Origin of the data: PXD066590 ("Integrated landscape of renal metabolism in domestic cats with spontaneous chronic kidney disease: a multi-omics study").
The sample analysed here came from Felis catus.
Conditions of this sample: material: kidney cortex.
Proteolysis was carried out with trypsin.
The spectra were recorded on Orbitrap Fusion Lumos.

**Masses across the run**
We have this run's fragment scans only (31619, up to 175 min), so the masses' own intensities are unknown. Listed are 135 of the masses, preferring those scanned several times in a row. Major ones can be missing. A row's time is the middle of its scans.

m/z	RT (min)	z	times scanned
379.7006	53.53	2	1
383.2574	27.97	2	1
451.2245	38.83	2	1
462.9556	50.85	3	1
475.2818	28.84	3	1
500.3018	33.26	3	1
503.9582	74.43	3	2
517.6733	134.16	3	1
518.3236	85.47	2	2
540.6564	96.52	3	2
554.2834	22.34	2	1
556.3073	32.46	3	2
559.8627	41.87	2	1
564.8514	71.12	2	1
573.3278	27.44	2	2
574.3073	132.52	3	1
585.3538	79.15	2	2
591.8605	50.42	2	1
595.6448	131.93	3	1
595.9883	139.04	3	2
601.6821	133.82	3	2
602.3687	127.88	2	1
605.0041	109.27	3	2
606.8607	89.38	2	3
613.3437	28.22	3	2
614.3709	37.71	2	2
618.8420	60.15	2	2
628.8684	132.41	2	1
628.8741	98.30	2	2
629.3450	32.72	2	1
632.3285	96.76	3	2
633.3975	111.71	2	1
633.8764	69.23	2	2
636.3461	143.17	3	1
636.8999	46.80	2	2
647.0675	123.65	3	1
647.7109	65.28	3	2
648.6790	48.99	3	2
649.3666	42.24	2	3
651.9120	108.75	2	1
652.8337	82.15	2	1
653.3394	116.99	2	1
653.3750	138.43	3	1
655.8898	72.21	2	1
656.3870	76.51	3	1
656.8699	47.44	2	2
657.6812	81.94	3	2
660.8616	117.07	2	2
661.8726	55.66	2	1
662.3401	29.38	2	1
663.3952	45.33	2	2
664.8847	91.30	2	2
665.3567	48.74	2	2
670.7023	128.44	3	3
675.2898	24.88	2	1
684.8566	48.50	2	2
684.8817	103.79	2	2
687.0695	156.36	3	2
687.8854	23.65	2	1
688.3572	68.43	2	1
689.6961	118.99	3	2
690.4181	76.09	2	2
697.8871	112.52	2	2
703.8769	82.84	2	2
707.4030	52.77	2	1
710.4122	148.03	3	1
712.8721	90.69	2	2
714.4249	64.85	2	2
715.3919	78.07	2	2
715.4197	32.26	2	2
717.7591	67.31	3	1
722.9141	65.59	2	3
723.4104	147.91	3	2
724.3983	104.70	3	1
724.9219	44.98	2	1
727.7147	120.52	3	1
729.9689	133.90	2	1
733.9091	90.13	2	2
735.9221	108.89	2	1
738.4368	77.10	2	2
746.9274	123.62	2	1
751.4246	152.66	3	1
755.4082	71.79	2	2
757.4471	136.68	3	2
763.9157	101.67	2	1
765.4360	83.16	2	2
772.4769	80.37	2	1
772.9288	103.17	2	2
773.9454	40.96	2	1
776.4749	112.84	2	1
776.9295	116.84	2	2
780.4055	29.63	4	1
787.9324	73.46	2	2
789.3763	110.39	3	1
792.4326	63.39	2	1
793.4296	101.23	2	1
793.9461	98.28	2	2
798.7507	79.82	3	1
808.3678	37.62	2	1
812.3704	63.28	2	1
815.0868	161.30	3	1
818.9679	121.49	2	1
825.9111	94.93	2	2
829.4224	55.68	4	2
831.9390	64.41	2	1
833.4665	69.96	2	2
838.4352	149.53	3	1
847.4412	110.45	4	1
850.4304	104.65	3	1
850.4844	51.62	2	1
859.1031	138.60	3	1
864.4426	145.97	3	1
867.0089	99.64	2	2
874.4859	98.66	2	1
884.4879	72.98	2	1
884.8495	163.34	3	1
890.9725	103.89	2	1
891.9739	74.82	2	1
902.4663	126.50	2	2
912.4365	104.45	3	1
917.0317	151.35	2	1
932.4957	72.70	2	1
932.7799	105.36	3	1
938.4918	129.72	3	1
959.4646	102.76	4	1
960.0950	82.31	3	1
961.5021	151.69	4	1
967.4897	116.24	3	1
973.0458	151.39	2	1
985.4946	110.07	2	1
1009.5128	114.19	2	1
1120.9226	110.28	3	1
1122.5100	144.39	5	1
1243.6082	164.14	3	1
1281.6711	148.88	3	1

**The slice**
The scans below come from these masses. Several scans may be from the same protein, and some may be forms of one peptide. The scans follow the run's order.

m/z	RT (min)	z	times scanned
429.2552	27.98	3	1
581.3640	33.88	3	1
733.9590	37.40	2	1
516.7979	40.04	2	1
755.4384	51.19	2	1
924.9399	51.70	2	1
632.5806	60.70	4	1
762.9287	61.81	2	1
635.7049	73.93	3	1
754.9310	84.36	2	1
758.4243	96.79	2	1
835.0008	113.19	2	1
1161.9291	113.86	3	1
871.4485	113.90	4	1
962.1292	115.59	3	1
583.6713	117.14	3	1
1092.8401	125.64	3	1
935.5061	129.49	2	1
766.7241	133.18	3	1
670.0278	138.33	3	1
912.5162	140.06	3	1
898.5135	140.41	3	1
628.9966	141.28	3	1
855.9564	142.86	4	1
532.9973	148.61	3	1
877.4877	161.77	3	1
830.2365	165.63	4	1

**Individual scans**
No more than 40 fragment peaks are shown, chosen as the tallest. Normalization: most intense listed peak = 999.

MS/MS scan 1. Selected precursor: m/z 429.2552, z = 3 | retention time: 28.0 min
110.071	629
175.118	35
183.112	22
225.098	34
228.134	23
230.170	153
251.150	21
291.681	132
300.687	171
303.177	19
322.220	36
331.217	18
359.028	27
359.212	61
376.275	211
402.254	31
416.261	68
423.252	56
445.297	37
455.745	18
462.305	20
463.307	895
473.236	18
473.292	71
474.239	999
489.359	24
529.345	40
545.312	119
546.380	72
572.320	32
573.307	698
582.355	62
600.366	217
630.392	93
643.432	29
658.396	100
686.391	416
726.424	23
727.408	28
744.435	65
Proposed peptide: (+229.16)-EDVLHSK(+229.16)
Match probability: 0.99
Fragment ions:
376.275: y1
463.307: y2
600.366: y3
300.687: y3 2+
359.212: b1
474.239: b2
573.307: b3
686.391: b4
455.745: b6 2+
445.297: y2-H2O
582.355: y3-H2O
291.681: y3-H2O 2+
331.217: a1
545.312: a3
658.396: a4
423.252: p-H2O 3+
225.098: internal HS
251.150: internal LH
110.071: H immonium
230.170: intact tag

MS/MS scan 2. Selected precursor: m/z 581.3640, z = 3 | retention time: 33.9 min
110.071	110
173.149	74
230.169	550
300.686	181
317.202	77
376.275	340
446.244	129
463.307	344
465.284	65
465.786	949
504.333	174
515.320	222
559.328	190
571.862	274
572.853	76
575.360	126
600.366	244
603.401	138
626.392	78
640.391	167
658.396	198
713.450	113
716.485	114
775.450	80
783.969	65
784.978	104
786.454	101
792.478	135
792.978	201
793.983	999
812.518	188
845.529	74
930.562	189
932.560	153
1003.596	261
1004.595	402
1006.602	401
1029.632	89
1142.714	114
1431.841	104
Compared with scan 1, this peptide measures about 456.33 Da heavier. Shared peaks include scan 1's y1, y2, y3 and y3 2+. Moved by the same mass: that scan's b2 to 930.562 (b4 here), b3 to 1029.632 (b5 here), b4 to 1142.714 (b6 here).
Proposed peptide: (+229.16)-VK(+229.16)EDVLHSK(+229.16)
Match probability: 0.99
Fragment ions:
376.275: y1
463.307: y2
600.366: y3
300.686: y3 2+
713.450: y4
812.518: y5
930.562: b4
465.786: b4 2+
1029.632: b5
515.320: b5 2+
1142.714: b6
571.862: b6 2+
640.391: b7 2+
575.360: p-H2O 3+
110.071: H immonium
230.169: intact tag

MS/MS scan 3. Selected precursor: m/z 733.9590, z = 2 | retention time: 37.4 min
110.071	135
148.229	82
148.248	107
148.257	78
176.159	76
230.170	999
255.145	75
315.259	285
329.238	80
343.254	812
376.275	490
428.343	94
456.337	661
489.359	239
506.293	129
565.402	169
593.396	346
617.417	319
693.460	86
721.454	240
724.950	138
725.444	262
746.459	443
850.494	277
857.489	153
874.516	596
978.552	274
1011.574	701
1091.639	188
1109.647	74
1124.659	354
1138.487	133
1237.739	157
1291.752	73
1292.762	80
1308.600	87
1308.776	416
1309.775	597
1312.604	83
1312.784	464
Proposed peptide: (+229.16)-LLHQEQLK(+229.16)
Match probability: 0.99
Fragment ions:
376.275: y1
489.359: y2
617.417: y3
746.459: y4
874.516: y5
1011.574: y6
506.293: y6 2+
1124.659: y7
343.254: b1
456.337: b2
593.396: b3
721.454: b4
850.494: b5
978.552: b6
1091.639: b7
857.489: y5-NH3
315.259: a1
428.343: a2
565.402: a3
693.460: a4
724.950: p-H2O 2+
725.444: p-NH3 2+
110.071: H immonium
230.170: intact tag

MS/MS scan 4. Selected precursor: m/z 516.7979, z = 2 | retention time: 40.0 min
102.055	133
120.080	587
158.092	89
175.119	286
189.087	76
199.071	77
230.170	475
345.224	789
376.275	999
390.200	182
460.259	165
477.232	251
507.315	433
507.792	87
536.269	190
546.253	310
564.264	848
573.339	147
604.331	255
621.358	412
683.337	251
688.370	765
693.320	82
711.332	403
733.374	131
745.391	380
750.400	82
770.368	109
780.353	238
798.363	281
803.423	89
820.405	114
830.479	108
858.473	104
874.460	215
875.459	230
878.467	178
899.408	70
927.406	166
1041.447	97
Proposed peptide: (+229.16)-TELDGLR
Match probability: 0.95
Fragment ions:
175.119: y1
345.224: y3
460.259: b2
573.339: b3
688.370: b4
745.391: b5
858.473: b6
158.092: y1-NH3
830.479: a6
507.792: p-H2O 2+
102.055: E immonium
230.170: intact tag

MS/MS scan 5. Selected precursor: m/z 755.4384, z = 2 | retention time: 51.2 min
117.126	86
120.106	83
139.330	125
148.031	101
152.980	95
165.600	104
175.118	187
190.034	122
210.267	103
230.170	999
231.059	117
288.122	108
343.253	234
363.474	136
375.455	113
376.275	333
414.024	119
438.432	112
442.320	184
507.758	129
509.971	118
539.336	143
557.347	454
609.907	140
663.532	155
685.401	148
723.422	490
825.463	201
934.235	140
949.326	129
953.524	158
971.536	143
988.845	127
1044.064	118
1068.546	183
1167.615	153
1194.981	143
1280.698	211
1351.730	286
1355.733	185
Proposed peptide: (+229.16)-LVDQTGQYK(+229.16)
Match probability: 0.99
Fragment ions:
376.275: y1
539.336: y2
825.463: y5
953.524: y6
1068.546: y7
1167.615: y8
343.253: b1
442.320: b2
557.347: b3
685.401: b4
971.536: b7
230.170: intact tag

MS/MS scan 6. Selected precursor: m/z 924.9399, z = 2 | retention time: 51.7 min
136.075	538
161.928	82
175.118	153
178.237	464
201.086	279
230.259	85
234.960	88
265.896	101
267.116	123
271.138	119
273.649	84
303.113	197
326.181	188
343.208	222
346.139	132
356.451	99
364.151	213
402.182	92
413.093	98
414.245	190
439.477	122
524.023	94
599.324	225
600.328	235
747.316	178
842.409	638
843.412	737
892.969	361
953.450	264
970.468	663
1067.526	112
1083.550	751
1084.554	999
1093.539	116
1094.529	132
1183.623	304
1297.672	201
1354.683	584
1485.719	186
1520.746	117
Proposed peptide: none found

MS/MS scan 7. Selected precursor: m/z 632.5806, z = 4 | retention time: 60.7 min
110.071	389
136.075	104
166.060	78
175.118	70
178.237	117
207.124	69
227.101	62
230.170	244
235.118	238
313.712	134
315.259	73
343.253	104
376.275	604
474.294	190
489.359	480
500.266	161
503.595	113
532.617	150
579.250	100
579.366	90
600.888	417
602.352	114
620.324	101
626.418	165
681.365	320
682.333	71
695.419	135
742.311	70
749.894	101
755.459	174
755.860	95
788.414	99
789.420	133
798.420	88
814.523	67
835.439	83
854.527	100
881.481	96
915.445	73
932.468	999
Proposed peptide: (+229.16)-IMQNTDPHSQEYVEHLK(+229.16)
Match probability: 0.99
Fragment ions:
376.275: y1
489.359: y2
626.418: y3
313.712: y3 2+
755.459: y4
854.527: y5
681.365: y9 2+
749.894: y10 2+
500.266: y10 3+
798.420: y11 2+
532.617: y11 3+
343.253: b1
474.294: b2
602.352: b3
932.468: b6
755.860: b11 2+
789.420: y11-H2O 2+
915.445: b6-NH3
682.333: b10-H2O 2+
315.259: a1
207.124: internal PH-CO
235.118: internal PH
579.250: internal PHSQE
742.311: internal PHSQEY
110.071: H immonium
136.075: Y immonium
230.170: intact tag

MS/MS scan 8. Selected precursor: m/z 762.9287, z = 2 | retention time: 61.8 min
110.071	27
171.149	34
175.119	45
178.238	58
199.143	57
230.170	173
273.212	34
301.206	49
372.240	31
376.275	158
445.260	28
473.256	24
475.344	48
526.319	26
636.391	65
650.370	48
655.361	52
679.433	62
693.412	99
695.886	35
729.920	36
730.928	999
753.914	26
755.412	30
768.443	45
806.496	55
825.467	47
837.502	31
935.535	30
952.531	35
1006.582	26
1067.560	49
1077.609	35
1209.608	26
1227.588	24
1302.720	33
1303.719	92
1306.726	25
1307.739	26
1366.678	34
Proposed peptide: (+229.16)-AM(+15.99)AAELGPYK(+229.16)
Match probability: 0.99
Fragment ions:
376.275: y1
636.391: y3
693.412: y4
806.496: y5
935.535: y6
1006.582: y7
1077.609: y8
301.206: b1
526.319: b4-CH4SO
655.361: b5-CH4SO
768.443: b6-CH4SO
825.467: b7-CH4SO
273.212: a1
730.928: p-CH4SO 2+
753.914: p-H2O 2+
230.170: intact tag

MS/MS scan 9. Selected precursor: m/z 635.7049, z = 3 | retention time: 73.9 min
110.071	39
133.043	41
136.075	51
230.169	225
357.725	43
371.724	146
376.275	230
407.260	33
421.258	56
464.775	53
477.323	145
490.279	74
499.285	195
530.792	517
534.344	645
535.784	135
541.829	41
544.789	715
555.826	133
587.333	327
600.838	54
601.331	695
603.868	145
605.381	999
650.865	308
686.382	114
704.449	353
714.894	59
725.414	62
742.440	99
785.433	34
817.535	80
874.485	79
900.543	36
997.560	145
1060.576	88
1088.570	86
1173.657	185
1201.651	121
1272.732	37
Proposed peptide: (+229.16)-RLGGEVSC(+57.02)LVAGTK(+229.16)
Match probability: 0.99
Fragment ions:
376.275: y1
477.323: y2
534.344: y3
605.381: y4
704.449: y5
817.535: y6
742.440: b5
371.724: b5 2+
421.258: b6 2+
464.775: b7 2+
1088.570: b8
544.789: b8 2+
1201.651: b9
601.331: b9 2+
650.865: b10 2+
686.382: b11 2+
714.894: b12 2+
725.414: b5-NH3
535.784: b8-H2O 2+
1060.576: a8
1173.657: a9
133.043: C(cam) immonium
230.169: intact tag

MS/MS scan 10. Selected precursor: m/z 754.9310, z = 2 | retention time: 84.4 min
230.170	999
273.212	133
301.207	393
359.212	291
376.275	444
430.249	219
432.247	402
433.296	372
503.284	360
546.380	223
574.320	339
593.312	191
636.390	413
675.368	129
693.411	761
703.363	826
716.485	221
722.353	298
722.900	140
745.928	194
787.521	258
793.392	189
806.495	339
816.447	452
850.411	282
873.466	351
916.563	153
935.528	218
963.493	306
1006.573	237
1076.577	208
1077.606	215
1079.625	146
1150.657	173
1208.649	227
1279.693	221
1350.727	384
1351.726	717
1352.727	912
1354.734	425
Against scan 8, this peptide measures about 16.00 Da lighter. Recurring here: that scan's b1, y1, y3, y4, y5, y7 and y8.
Proposed peptide: (+229.16)-AMAAELGPYK(+229.16)
Match probability: 0.99
Fragment ions:
376.275: y1
636.390: y3
693.411: y4
806.495: y5
1006.573: y7
1077.606: y8
1208.649: y9
301.207: b1
432.247: b2
503.284: b3
574.320: b4
703.363: b5
816.447: b6
873.466: b7
273.212: a1
675.368: a5
745.928: p-H2O 2+
230.170: intact tag

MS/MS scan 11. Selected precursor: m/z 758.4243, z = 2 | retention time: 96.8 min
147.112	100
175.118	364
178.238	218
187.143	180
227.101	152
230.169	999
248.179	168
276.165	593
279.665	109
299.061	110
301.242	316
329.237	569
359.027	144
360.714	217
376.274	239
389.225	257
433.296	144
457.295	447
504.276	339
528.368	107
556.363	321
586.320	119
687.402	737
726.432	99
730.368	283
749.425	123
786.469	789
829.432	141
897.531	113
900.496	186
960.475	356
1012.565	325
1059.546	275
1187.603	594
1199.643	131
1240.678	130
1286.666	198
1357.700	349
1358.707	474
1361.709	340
Proposed peptide: (+229.16)-VQVMVPEVETR
Match probability: 0.99
Fragment ions:
175.118: y1
276.165: y2
504.276: y4
730.368: y6
829.432: y7
960.475: y8
1059.546: y9
1187.603: y10
329.237: b1
457.295: b2
556.363: b3
687.402: b4
786.469: b5
1012.565: b7
1240.678: b9
301.242: a1
528.368: a3
227.101: internal PE
230.169: intact tag

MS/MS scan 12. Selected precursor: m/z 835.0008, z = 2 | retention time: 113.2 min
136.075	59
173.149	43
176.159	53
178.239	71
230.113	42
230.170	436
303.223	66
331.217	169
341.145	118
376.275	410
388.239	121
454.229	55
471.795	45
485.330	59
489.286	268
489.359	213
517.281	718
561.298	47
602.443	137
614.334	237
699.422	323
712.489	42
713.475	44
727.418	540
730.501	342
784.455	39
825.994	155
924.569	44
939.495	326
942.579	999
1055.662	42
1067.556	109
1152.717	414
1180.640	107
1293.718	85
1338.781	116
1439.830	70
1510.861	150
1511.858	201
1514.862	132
Proposed peptide: (+229.16)-TGEPIPDQLLK(+229.16)
Match probability: 0.99
Fragment ions:
376.275: y1
489.359: y2
602.443: y3
730.501: y4
942.579: y6
471.795: y6 2+
1055.662: y7
1152.717: y8
1338.781: y10
331.217: b1
388.239: b2
517.281: b3
614.334: b4
727.418: b5
939.495: b7
1067.556: b8
1180.640: b9
1293.718: b10
712.489: y4-H2O
713.475: y4-NH3
924.569: y6-H2O
303.223: a1
489.286: a3
699.422: a5
825.994: p-H2O 2+
341.145: internal PDQ
454.229: internal IPDQ
230.170: intact tag

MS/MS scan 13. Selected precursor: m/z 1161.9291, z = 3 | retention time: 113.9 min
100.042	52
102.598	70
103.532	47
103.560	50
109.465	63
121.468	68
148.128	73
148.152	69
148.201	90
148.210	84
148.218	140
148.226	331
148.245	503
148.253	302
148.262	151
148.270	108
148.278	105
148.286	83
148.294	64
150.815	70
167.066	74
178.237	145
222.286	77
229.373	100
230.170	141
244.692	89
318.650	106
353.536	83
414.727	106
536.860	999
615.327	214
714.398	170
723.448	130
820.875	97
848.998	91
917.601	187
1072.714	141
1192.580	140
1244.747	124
Proposed peptide: (+229.16)-DAQAVNSNYLSDTAEDDSLGDPK(+229.16)LEK(+229.16) at M+1
Match probability: 0.60
Fragment ions:
1072.714: y5
536.860: y5 2+
615.327: b4
714.398: b5
1192.580: b9
230.170: intact tag

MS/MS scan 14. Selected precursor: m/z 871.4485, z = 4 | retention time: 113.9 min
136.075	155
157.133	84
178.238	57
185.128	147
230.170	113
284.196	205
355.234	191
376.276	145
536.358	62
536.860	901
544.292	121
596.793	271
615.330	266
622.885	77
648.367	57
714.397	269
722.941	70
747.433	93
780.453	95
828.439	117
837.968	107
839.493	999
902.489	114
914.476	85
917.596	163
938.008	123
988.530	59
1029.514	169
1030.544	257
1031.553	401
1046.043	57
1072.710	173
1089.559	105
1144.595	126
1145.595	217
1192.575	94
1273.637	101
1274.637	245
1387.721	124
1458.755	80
Proposed peptide: (+229.16)-DAQAVNSNYLSDTAEDDSLGDPK(+229.16)LEK(+229.16)
Match probability: 0.99
Fragment ions:
376.276: y1
1072.710: y5
536.860: y5 2+
622.885: y7 2+
722.941: y9 2+
780.453: y10 2+
837.968: y11 2+
902.489: y12 2+
938.008: y13 2+
988.530: y14 2+
1046.043: y15 2+
1089.559: y16 2+
544.292: b3
615.330: b4
714.397: b5
828.439: b6
1029.514: b8
1192.575: b9
136.075: Y immonium
230.170: intact tag

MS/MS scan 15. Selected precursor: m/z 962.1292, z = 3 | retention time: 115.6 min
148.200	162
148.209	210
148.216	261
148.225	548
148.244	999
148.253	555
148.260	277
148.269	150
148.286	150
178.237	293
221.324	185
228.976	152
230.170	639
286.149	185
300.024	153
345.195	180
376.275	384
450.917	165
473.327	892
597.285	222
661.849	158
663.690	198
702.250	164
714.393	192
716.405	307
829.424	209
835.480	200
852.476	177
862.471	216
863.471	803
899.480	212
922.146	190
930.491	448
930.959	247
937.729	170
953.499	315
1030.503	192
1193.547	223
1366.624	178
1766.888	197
Proposed peptide: (+229.16)-DAQAVN(+0.98)SNYLSDTAEDDSLGDPK(+229.16)
Match probability: 0.90
Fragment ions:
376.275: y1
473.327: y2
345.195: b1
714.393: b5
829.424: b6
1030.503: b8
1193.547: b9
230.170: intact tag

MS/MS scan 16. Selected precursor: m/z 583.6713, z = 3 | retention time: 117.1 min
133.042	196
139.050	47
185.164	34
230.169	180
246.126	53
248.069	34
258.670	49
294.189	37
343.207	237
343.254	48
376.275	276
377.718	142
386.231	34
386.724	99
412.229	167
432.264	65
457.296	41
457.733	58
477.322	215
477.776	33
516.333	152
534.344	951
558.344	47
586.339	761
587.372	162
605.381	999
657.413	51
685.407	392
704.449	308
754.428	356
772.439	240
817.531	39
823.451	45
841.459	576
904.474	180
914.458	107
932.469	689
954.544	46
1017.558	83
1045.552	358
Against scan 9, the neutral mass is about 156.10 Da lighter. The peaks in common include that scan's y1, y2, y3, y4, y5 and y6. Shifted by that mass: that scan's b5 to 586.339 (b4 here), b8 to 932.469 (b7 here), b9 to 1045.552 (b8 here).
Proposed peptide: (+229.16)-LGGEVSC(+57.02)LVAGTK(+229.16)
Match probability: 0.99
Fragment ions:
376.275: y1
477.322: y2
534.344: y3
605.381: y4
704.449: y5
817.531: y6
343.254: b1
457.296: b3
586.339: b4
685.407: b5
772.439: b6
932.469: b7
1045.552: b8
516.333: y3-H2O
258.670: y3-H2O 2+
587.372: y4-H2O
294.189: y4-H2O 2+
754.428: b6-H2O
914.458: b7-H2O
558.344: a4
657.413: a5
904.474: a7
1017.558: a8
248.069: internal SC(+57.02)
133.042: C(cam) immonium
230.169: intact tag

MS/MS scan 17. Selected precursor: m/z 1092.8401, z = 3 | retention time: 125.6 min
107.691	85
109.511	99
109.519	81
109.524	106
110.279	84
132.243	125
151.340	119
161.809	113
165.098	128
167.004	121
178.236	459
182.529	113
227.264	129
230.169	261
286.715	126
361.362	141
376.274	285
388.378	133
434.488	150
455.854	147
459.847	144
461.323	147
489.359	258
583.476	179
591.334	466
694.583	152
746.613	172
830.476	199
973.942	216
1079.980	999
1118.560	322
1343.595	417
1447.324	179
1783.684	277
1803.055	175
Proposed peptide: (+229.16)-VFDPDSLDPDRC(+57.02)ESC(+57.02)YGAETEDIK(+229.16)
Match probability: 0.60
Fragment ions:
376.274: y1
489.359: y2
973.942: y14 2+
1079.980: y16 2+
1343.595: y21 2+
591.334: b3
1118.560: b8
230.169: intact tag

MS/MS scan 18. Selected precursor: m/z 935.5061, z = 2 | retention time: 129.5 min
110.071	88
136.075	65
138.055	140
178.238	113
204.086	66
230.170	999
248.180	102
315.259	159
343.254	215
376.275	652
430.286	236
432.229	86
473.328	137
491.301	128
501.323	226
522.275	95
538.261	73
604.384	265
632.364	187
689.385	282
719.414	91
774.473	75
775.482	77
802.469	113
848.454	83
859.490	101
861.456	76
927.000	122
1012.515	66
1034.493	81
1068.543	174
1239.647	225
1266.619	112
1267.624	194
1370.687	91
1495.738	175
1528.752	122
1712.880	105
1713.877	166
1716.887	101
Proposed peptide: (+229.16)-LSAMGLGYEDIDK(+229.16)
Match probability: 0.99
Fragment ions:
376.275: y1
491.301: y2
604.384: y3
719.414: y4
848.454: y5
1068.543: y7
343.254: b1
430.286: b2
501.323: b3
632.364: b4
689.385: b5
802.469: b6
859.490: b7
1266.619: b10
315.259: a1
473.328: a3
774.473: a6
136.075: Y immonium
230.170: intact tag

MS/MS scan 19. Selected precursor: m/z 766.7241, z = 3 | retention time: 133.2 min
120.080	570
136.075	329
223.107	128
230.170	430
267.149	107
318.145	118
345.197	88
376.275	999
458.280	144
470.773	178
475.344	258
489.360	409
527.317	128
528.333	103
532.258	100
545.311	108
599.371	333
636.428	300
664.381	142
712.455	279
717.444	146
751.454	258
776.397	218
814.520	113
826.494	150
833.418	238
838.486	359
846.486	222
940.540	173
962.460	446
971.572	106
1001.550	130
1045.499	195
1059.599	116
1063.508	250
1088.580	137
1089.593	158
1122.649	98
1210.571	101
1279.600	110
Proposed peptide: (+229.16)-EVSSGSGETFSYSDFLK(+229.16)
Match probability: 0.99
Fragment ions:
376.275: y1
489.360: y2
636.428: y3
751.454: y4
838.486: y5
1001.550: y6
1088.580: y7
458.280: b2
545.311: b3
776.397: b6
833.418: b7
962.460: b8
1063.508: b9
1210.571: b10
1045.499: b9-H2O
1279.600: b11-H2O
120.080: F immonium
136.075: Y immonium
230.170: intact tag

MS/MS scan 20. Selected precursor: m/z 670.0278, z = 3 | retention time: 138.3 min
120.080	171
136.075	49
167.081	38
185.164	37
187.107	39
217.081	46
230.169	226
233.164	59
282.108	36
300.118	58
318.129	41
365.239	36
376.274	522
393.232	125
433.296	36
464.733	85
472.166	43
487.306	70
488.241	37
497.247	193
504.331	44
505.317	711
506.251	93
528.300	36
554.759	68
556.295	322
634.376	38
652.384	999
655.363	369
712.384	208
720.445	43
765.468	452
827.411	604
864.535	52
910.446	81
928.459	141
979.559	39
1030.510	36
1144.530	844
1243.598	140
Proposed peptide: (+229.16)-YYVGDTTDVLFEK(+229.16)
Match probability: 0.99
Fragment ions:
376.274: y1
505.317: y2
652.384: y3
765.468: y4
864.535: y5
979.559: y6
393.232: b1
556.295: b2
655.363: b3
712.384: b4
827.411: b5
928.459: b6
1144.530: b8
1243.598: b9
487.306: y2-H2O
634.376: y3-H2O
910.446: b6-H2O
365.239: a1
528.300: a2
217.081: internal DT
300.118: internal DTT-H2O
318.129: internal DTT
120.080: F immonium
136.075: Y immonium
230.169: intact tag

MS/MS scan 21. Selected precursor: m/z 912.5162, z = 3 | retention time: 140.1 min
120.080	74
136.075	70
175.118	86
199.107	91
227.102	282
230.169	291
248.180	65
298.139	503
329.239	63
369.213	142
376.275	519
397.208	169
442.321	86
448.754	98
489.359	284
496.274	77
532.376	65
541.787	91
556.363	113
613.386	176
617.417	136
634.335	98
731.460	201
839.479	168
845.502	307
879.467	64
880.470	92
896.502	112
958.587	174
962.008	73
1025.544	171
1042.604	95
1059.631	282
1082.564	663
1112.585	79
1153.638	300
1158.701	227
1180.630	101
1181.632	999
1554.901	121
Proposed peptide: (+229.16)-VLNGPEGEGVPEAVVTLNNQIK(+229.16)
Match probability: 0.99
Fragment ions:
376.275: y1
489.359: y2
617.417: y3
731.460: y4
845.502: y5
958.587: y6
1059.631: y7
1158.701: y8
1554.901: y12
329.239: b1
442.321: b2
556.363: b3
613.386: b4
839.479: b6
896.502: b7
1025.544: b8
1082.564: b9
1181.632: b10
1042.604: y7-NH3
879.467: b7-NH3
1153.638: a10
199.107: internal PE-CO
227.102: internal PE
298.139: internal PEA
397.208: internal VPEA
496.274: internal PEAVV
230.169: intact tag

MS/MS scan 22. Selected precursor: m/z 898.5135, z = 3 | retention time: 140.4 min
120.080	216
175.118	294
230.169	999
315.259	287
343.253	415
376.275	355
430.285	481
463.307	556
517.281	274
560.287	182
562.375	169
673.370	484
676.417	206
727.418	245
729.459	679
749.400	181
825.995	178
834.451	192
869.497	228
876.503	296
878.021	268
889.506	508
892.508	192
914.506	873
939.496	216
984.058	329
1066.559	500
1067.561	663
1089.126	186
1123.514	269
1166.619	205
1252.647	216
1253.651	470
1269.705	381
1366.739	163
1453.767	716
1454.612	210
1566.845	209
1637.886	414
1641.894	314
Relative to scan 12, this peptide measures about 1024.53 Da heavier. The peaks in common include scan 12's b3, b5, b7 and b8. Shifted by that mass, divided by the ion's charge: that scan's y6 2+ to 984.058 (y15 2+ here).
Proposed peptide: (+229.16)-TGEPIPDQLLK(+229.16)EPPFPLSTR
Match probability: 0.90
Fragment ions:
175.118: y1
914.506: y8
878.021: y13 2+
984.058: y15 2+
1089.126: y17 2+
517.281: b3
727.418: b5
939.496: b7
1067.561: b8
825.995: b11 2+
869.497: y13-NH3 2+
892.508: p-H2O 3+
120.080: F immonium
230.169: intact tag

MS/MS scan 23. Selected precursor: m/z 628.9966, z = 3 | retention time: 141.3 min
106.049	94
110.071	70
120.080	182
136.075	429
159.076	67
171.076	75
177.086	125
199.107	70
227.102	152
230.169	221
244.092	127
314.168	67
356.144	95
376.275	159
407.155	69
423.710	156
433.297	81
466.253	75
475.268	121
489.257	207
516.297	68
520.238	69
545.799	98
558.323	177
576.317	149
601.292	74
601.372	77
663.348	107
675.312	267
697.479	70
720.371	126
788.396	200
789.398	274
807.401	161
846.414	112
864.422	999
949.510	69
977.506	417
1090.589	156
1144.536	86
Proposed peptide: (+229.16)-SASTSGSGILVDAGYLAS
Match probability: 0.99
Fragment ions:
106.049: y1
177.086: y2
475.268: b3
576.317: b4
663.348: b5
720.371: b6
807.401: b7
864.422: b8
977.506: b9
1090.589: b10
159.076: y2-H2O
789.398: b7-H2O
846.414: b8-H2O
949.510: a9
244.092: internal DAG
407.155: internal DAGY
136.075: Y immonium
230.169: intact tag

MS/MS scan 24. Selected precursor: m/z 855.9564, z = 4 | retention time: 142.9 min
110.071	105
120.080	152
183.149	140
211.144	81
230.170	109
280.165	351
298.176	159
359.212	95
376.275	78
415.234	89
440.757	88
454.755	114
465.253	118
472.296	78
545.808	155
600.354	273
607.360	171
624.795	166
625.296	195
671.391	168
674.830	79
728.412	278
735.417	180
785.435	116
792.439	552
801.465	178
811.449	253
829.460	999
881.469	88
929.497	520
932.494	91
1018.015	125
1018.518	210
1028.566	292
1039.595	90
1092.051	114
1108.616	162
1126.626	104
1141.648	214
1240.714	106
Proposed peptide: (+229.16)-ELQAGTPLSLFGDTYETQVIVHGQGSSK(+229.16)
Match probability: 0.99
Fragment ions:
376.275: y1
607.360: y4
735.417: y5
792.439: y6
929.497: y7
465.253: y7 2+
1028.566: y8
1141.648: y9
1240.714: y10
881.469: y14 2+
1018.015: y17 2+
359.212: b1
472.296: b2
600.354: b3
671.391: b4
728.412: b5
829.460: b6
1039.595: b8
1126.626: b9
811.449: b6-H2O
1108.616: b9-H2O
801.465: a6
183.149: internal PL-CO
211.144: internal PL
280.165: internal PLS-H2O
298.176: internal PLS
110.071: H immonium
120.080: F immonium
230.170: intact tag
1018.518: y17 2+ isotope

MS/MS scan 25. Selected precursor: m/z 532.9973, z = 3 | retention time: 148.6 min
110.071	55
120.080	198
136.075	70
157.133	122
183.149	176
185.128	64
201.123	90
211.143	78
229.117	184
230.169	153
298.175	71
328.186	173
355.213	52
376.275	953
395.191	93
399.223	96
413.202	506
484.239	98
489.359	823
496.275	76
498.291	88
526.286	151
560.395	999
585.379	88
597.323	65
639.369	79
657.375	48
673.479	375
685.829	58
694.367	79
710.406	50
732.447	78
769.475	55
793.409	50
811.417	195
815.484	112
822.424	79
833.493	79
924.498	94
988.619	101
Proposed peptide: LDVAPISDIIAIK(+229.16)
Match probability: 0.99
Fragment ions:
376.275: y1
489.359: y2
560.395: y3
673.479: y4
988.619: y7
229.117: b2
328.186: b3
399.223: b4
496.275: b5
811.417: b8
924.498: b9
793.409: b8-H2O
201.123: a2
157.133: internal IA-CO
183.149: internal PI-CO
185.128: internal IA
211.143: internal PI
298.175: internal PIS
413.202: internal PISD
526.286: internal PISDI
639.369: internal PISDII
230.169: intact tag

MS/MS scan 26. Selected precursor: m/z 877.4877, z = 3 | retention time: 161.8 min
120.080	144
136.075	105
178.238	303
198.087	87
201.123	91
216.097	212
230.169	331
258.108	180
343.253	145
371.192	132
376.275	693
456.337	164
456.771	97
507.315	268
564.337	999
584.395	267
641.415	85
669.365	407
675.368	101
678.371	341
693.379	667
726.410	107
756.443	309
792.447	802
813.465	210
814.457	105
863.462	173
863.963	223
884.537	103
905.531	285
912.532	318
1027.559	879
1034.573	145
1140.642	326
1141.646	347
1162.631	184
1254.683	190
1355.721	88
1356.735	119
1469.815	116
Proposed peptide: (+229.16)-IIQGDGVDINTLQEIVEGMK(+229.16)
Match probability: 0.99
Fragment ions:
376.275: y1
507.315: y2
564.337: y3
693.379: y4
792.447: y5
905.531: y6
1034.573: y7
1162.631: y8
343.253: b1
456.337: b2
584.395: b3
641.415: b4
756.443: b5
813.465: b6
912.532: b7
1027.559: b8
1140.642: b9
1254.683: b10
1355.721: b11
675.368: y4-H2O
884.537: a7
198.087: internal NT-H2O
216.097: internal NT
258.108: internal QE
371.192: internal LQE
230.169: intact tag
1141.646: b9 isotope
1356.735: b11 isotope

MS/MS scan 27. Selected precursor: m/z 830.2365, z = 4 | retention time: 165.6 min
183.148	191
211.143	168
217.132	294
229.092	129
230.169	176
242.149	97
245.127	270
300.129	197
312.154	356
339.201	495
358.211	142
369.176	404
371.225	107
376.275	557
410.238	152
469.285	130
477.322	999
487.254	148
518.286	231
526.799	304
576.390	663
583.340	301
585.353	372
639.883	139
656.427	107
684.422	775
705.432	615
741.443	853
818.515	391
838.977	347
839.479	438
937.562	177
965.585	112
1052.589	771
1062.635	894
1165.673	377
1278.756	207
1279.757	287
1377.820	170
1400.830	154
Proposed peptide: (+229.16)-ALGNVGPVDLLVNNAAVAPLQPFLEVTK(+229.16)
Match probability: 0.99
Fragment ions:
376.275: y1
477.322: y2
576.390: y3
705.432: y4
818.515: y5
965.585: y6
1062.635: y7
1400.830: y10
585.353: b4
684.422: b5
741.443: b6
937.562: b8
1052.589: b9
1165.673: b10
1278.756: b11
1377.820: b12
656.427: a5
183.148: internal PL-CO
211.143: internal PL
217.132: internal PF-CO
229.092: internal NN
242.149: internal LQ
245.127: internal PF
300.129: internal NNA
312.154: internal PVD
339.201: internal PLQ
358.211: internal PFL
369.176: internal GPVD
410.238: internal APLQ
487.254: internal PFLE
230.169: intact tag
1279.757: b11 isotope

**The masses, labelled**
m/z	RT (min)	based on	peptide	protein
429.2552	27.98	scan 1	(+229.16)-EDVLHSK(+229.16)	LRPAP1
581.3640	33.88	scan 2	(+229.16)-VK(+229.16)EDVLHSK(+229.16)	LRPAP1
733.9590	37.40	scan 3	(+229.16)-LLHQEQLK(+229.16)	HAAO
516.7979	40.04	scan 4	(+229.16)-TELDGLR	HAAO
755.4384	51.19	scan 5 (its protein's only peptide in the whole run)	(+229.16)-LVDQTGQYK(+229.16)	SLC16A7 (rests on one peptide)
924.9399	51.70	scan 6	not assigned	-
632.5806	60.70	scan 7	(+229.16)-IMQNTDPHSQEYVEHLK(+229.16)	Eukaryotic translation initiation factor 3 subunit C (A0ABI7ZZD1)
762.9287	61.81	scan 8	(+229.16)-AM(+15.99)AAELGPYK(+229.16)	Carbonyl reductase [NADPH] 2-like (A0ABI7Y459)
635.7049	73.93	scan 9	(+229.16)-RLGGEVSC(+57.02)LVAGTK(+229.16)	ETFA
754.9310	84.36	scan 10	(+229.16)-AMAAELGPYK(+229.16)	Carbonyl reductase [NADPH] 2-like (A0ABI7Y459)
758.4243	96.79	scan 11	(+229.16)-VQVMVPEVETR	Prealbumin-like fold domain-containing protein (A0ABI7XG29)
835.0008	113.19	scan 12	(+229.16)-TGEPIPDQLLK(+229.16)	HAAO
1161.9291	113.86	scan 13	(+229.16)-DAQAVNSNYLSDTAEDDSLGDPK(+229.16)LEK(+229.16) at M+1 (uncertain)	LRPAP1, if the peptide is right
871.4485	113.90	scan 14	(+229.16)-DAQAVNSNYLSDTAEDDSLGDPK(+229.16)LEK(+229.16)	LRPAP1
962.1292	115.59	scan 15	(+229.16)-DAQAVN(+0.98)SNYLSDTAEDDSLGDPK(+229.16)	LRPAP1
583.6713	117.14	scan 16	(+229.16)-LGGEVSC(+57.02)LVAGTK(+229.16)	ETFA
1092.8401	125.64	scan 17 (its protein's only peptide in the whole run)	(+229.16)-VFDPDSLDPDRC(+57.02)ESC(+57.02)YGAETEDIK(+229.16) (uncertain)	ERGIC3, if the peptide is right (rests on one peptide)
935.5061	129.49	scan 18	(+229.16)-LSAMGLGYEDIDK(+229.16)	SUGCT
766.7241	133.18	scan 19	(+229.16)-EVSSGSGETFSYSDFLK(+229.16)	AIF1
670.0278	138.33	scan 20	(+229.16)-YYVGDTTDVLFEK(+229.16)	HAAO
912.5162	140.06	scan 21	(+229.16)-VLNGPEGEGVPEAVVTLNNQIK(+229.16)	Prealbumin-like fold domain-containing protein (A0ABI7XG29)
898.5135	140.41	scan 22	(+229.16)-TGEPIPDQLLK(+229.16)EPPFPLSTR	HAAO
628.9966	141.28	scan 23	(+229.16)-SASTSGSGILVDAGYLAS	Carbonyl reductase [NADPH] 2-like (A0ABI7Y459)
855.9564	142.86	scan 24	(+229.16)-ELQAGTPLSLFGDTYETQVIVHGQGSSK(+229.16)	HAAO
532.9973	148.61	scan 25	LDVAPISDIIAIK(+229.16)	ETFA
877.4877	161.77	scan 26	(+229.16)-IIQGDGVDINTLQEIVEGMK(+229.16)	NAMPT
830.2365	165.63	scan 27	(+229.16)-ALGNVGPVDLLVNNAAVAPLQPFLEVTK(+229.16)	Carbonyl reductase [NADPH] 2-like (A0ABI7Y459)

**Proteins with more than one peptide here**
- Scans 1, 2, 14 and 15: 4 peptides of LDL receptor related protein associated protein 1 (LRPAP1, A0ABI7ZB08). These scans cover residues 229-254 and 367-375 of its 513 residues. Scan 13 may belong here too.
- Scans 3, 4, 12, 20, 22 and 24: 6 peptides of 3-hydroxyanthranilate 3,4-dioxygenase (HAAO, A0ABI7XLV2). These scans cover residues 26-33, 111-130, 156-175 and 193-220 of its 261 residues.
- Scans 8, 10, 23 and 27: 3 peptides of Carbonyl reductase [NADPH] 2-like (A0ABI7Y459). These scans cover residues 140-167, 232-241 and 297-314 of its 314 residues.
- Scans 9, 16 and 25: 3 peptides of Electron transfer flavoprotein subunit alpha, mitochondrial (ETFA, A0ABI7Y222). These scans cover residues 131-144 and 212-224 of its 418 residues.
- Scans 11 and 21: 2 peptides of Prealbumin-like fold domain-containing protein (A0ABI7XG29). These scans cover residues 335-356 and 464-474 of its 1280 residues.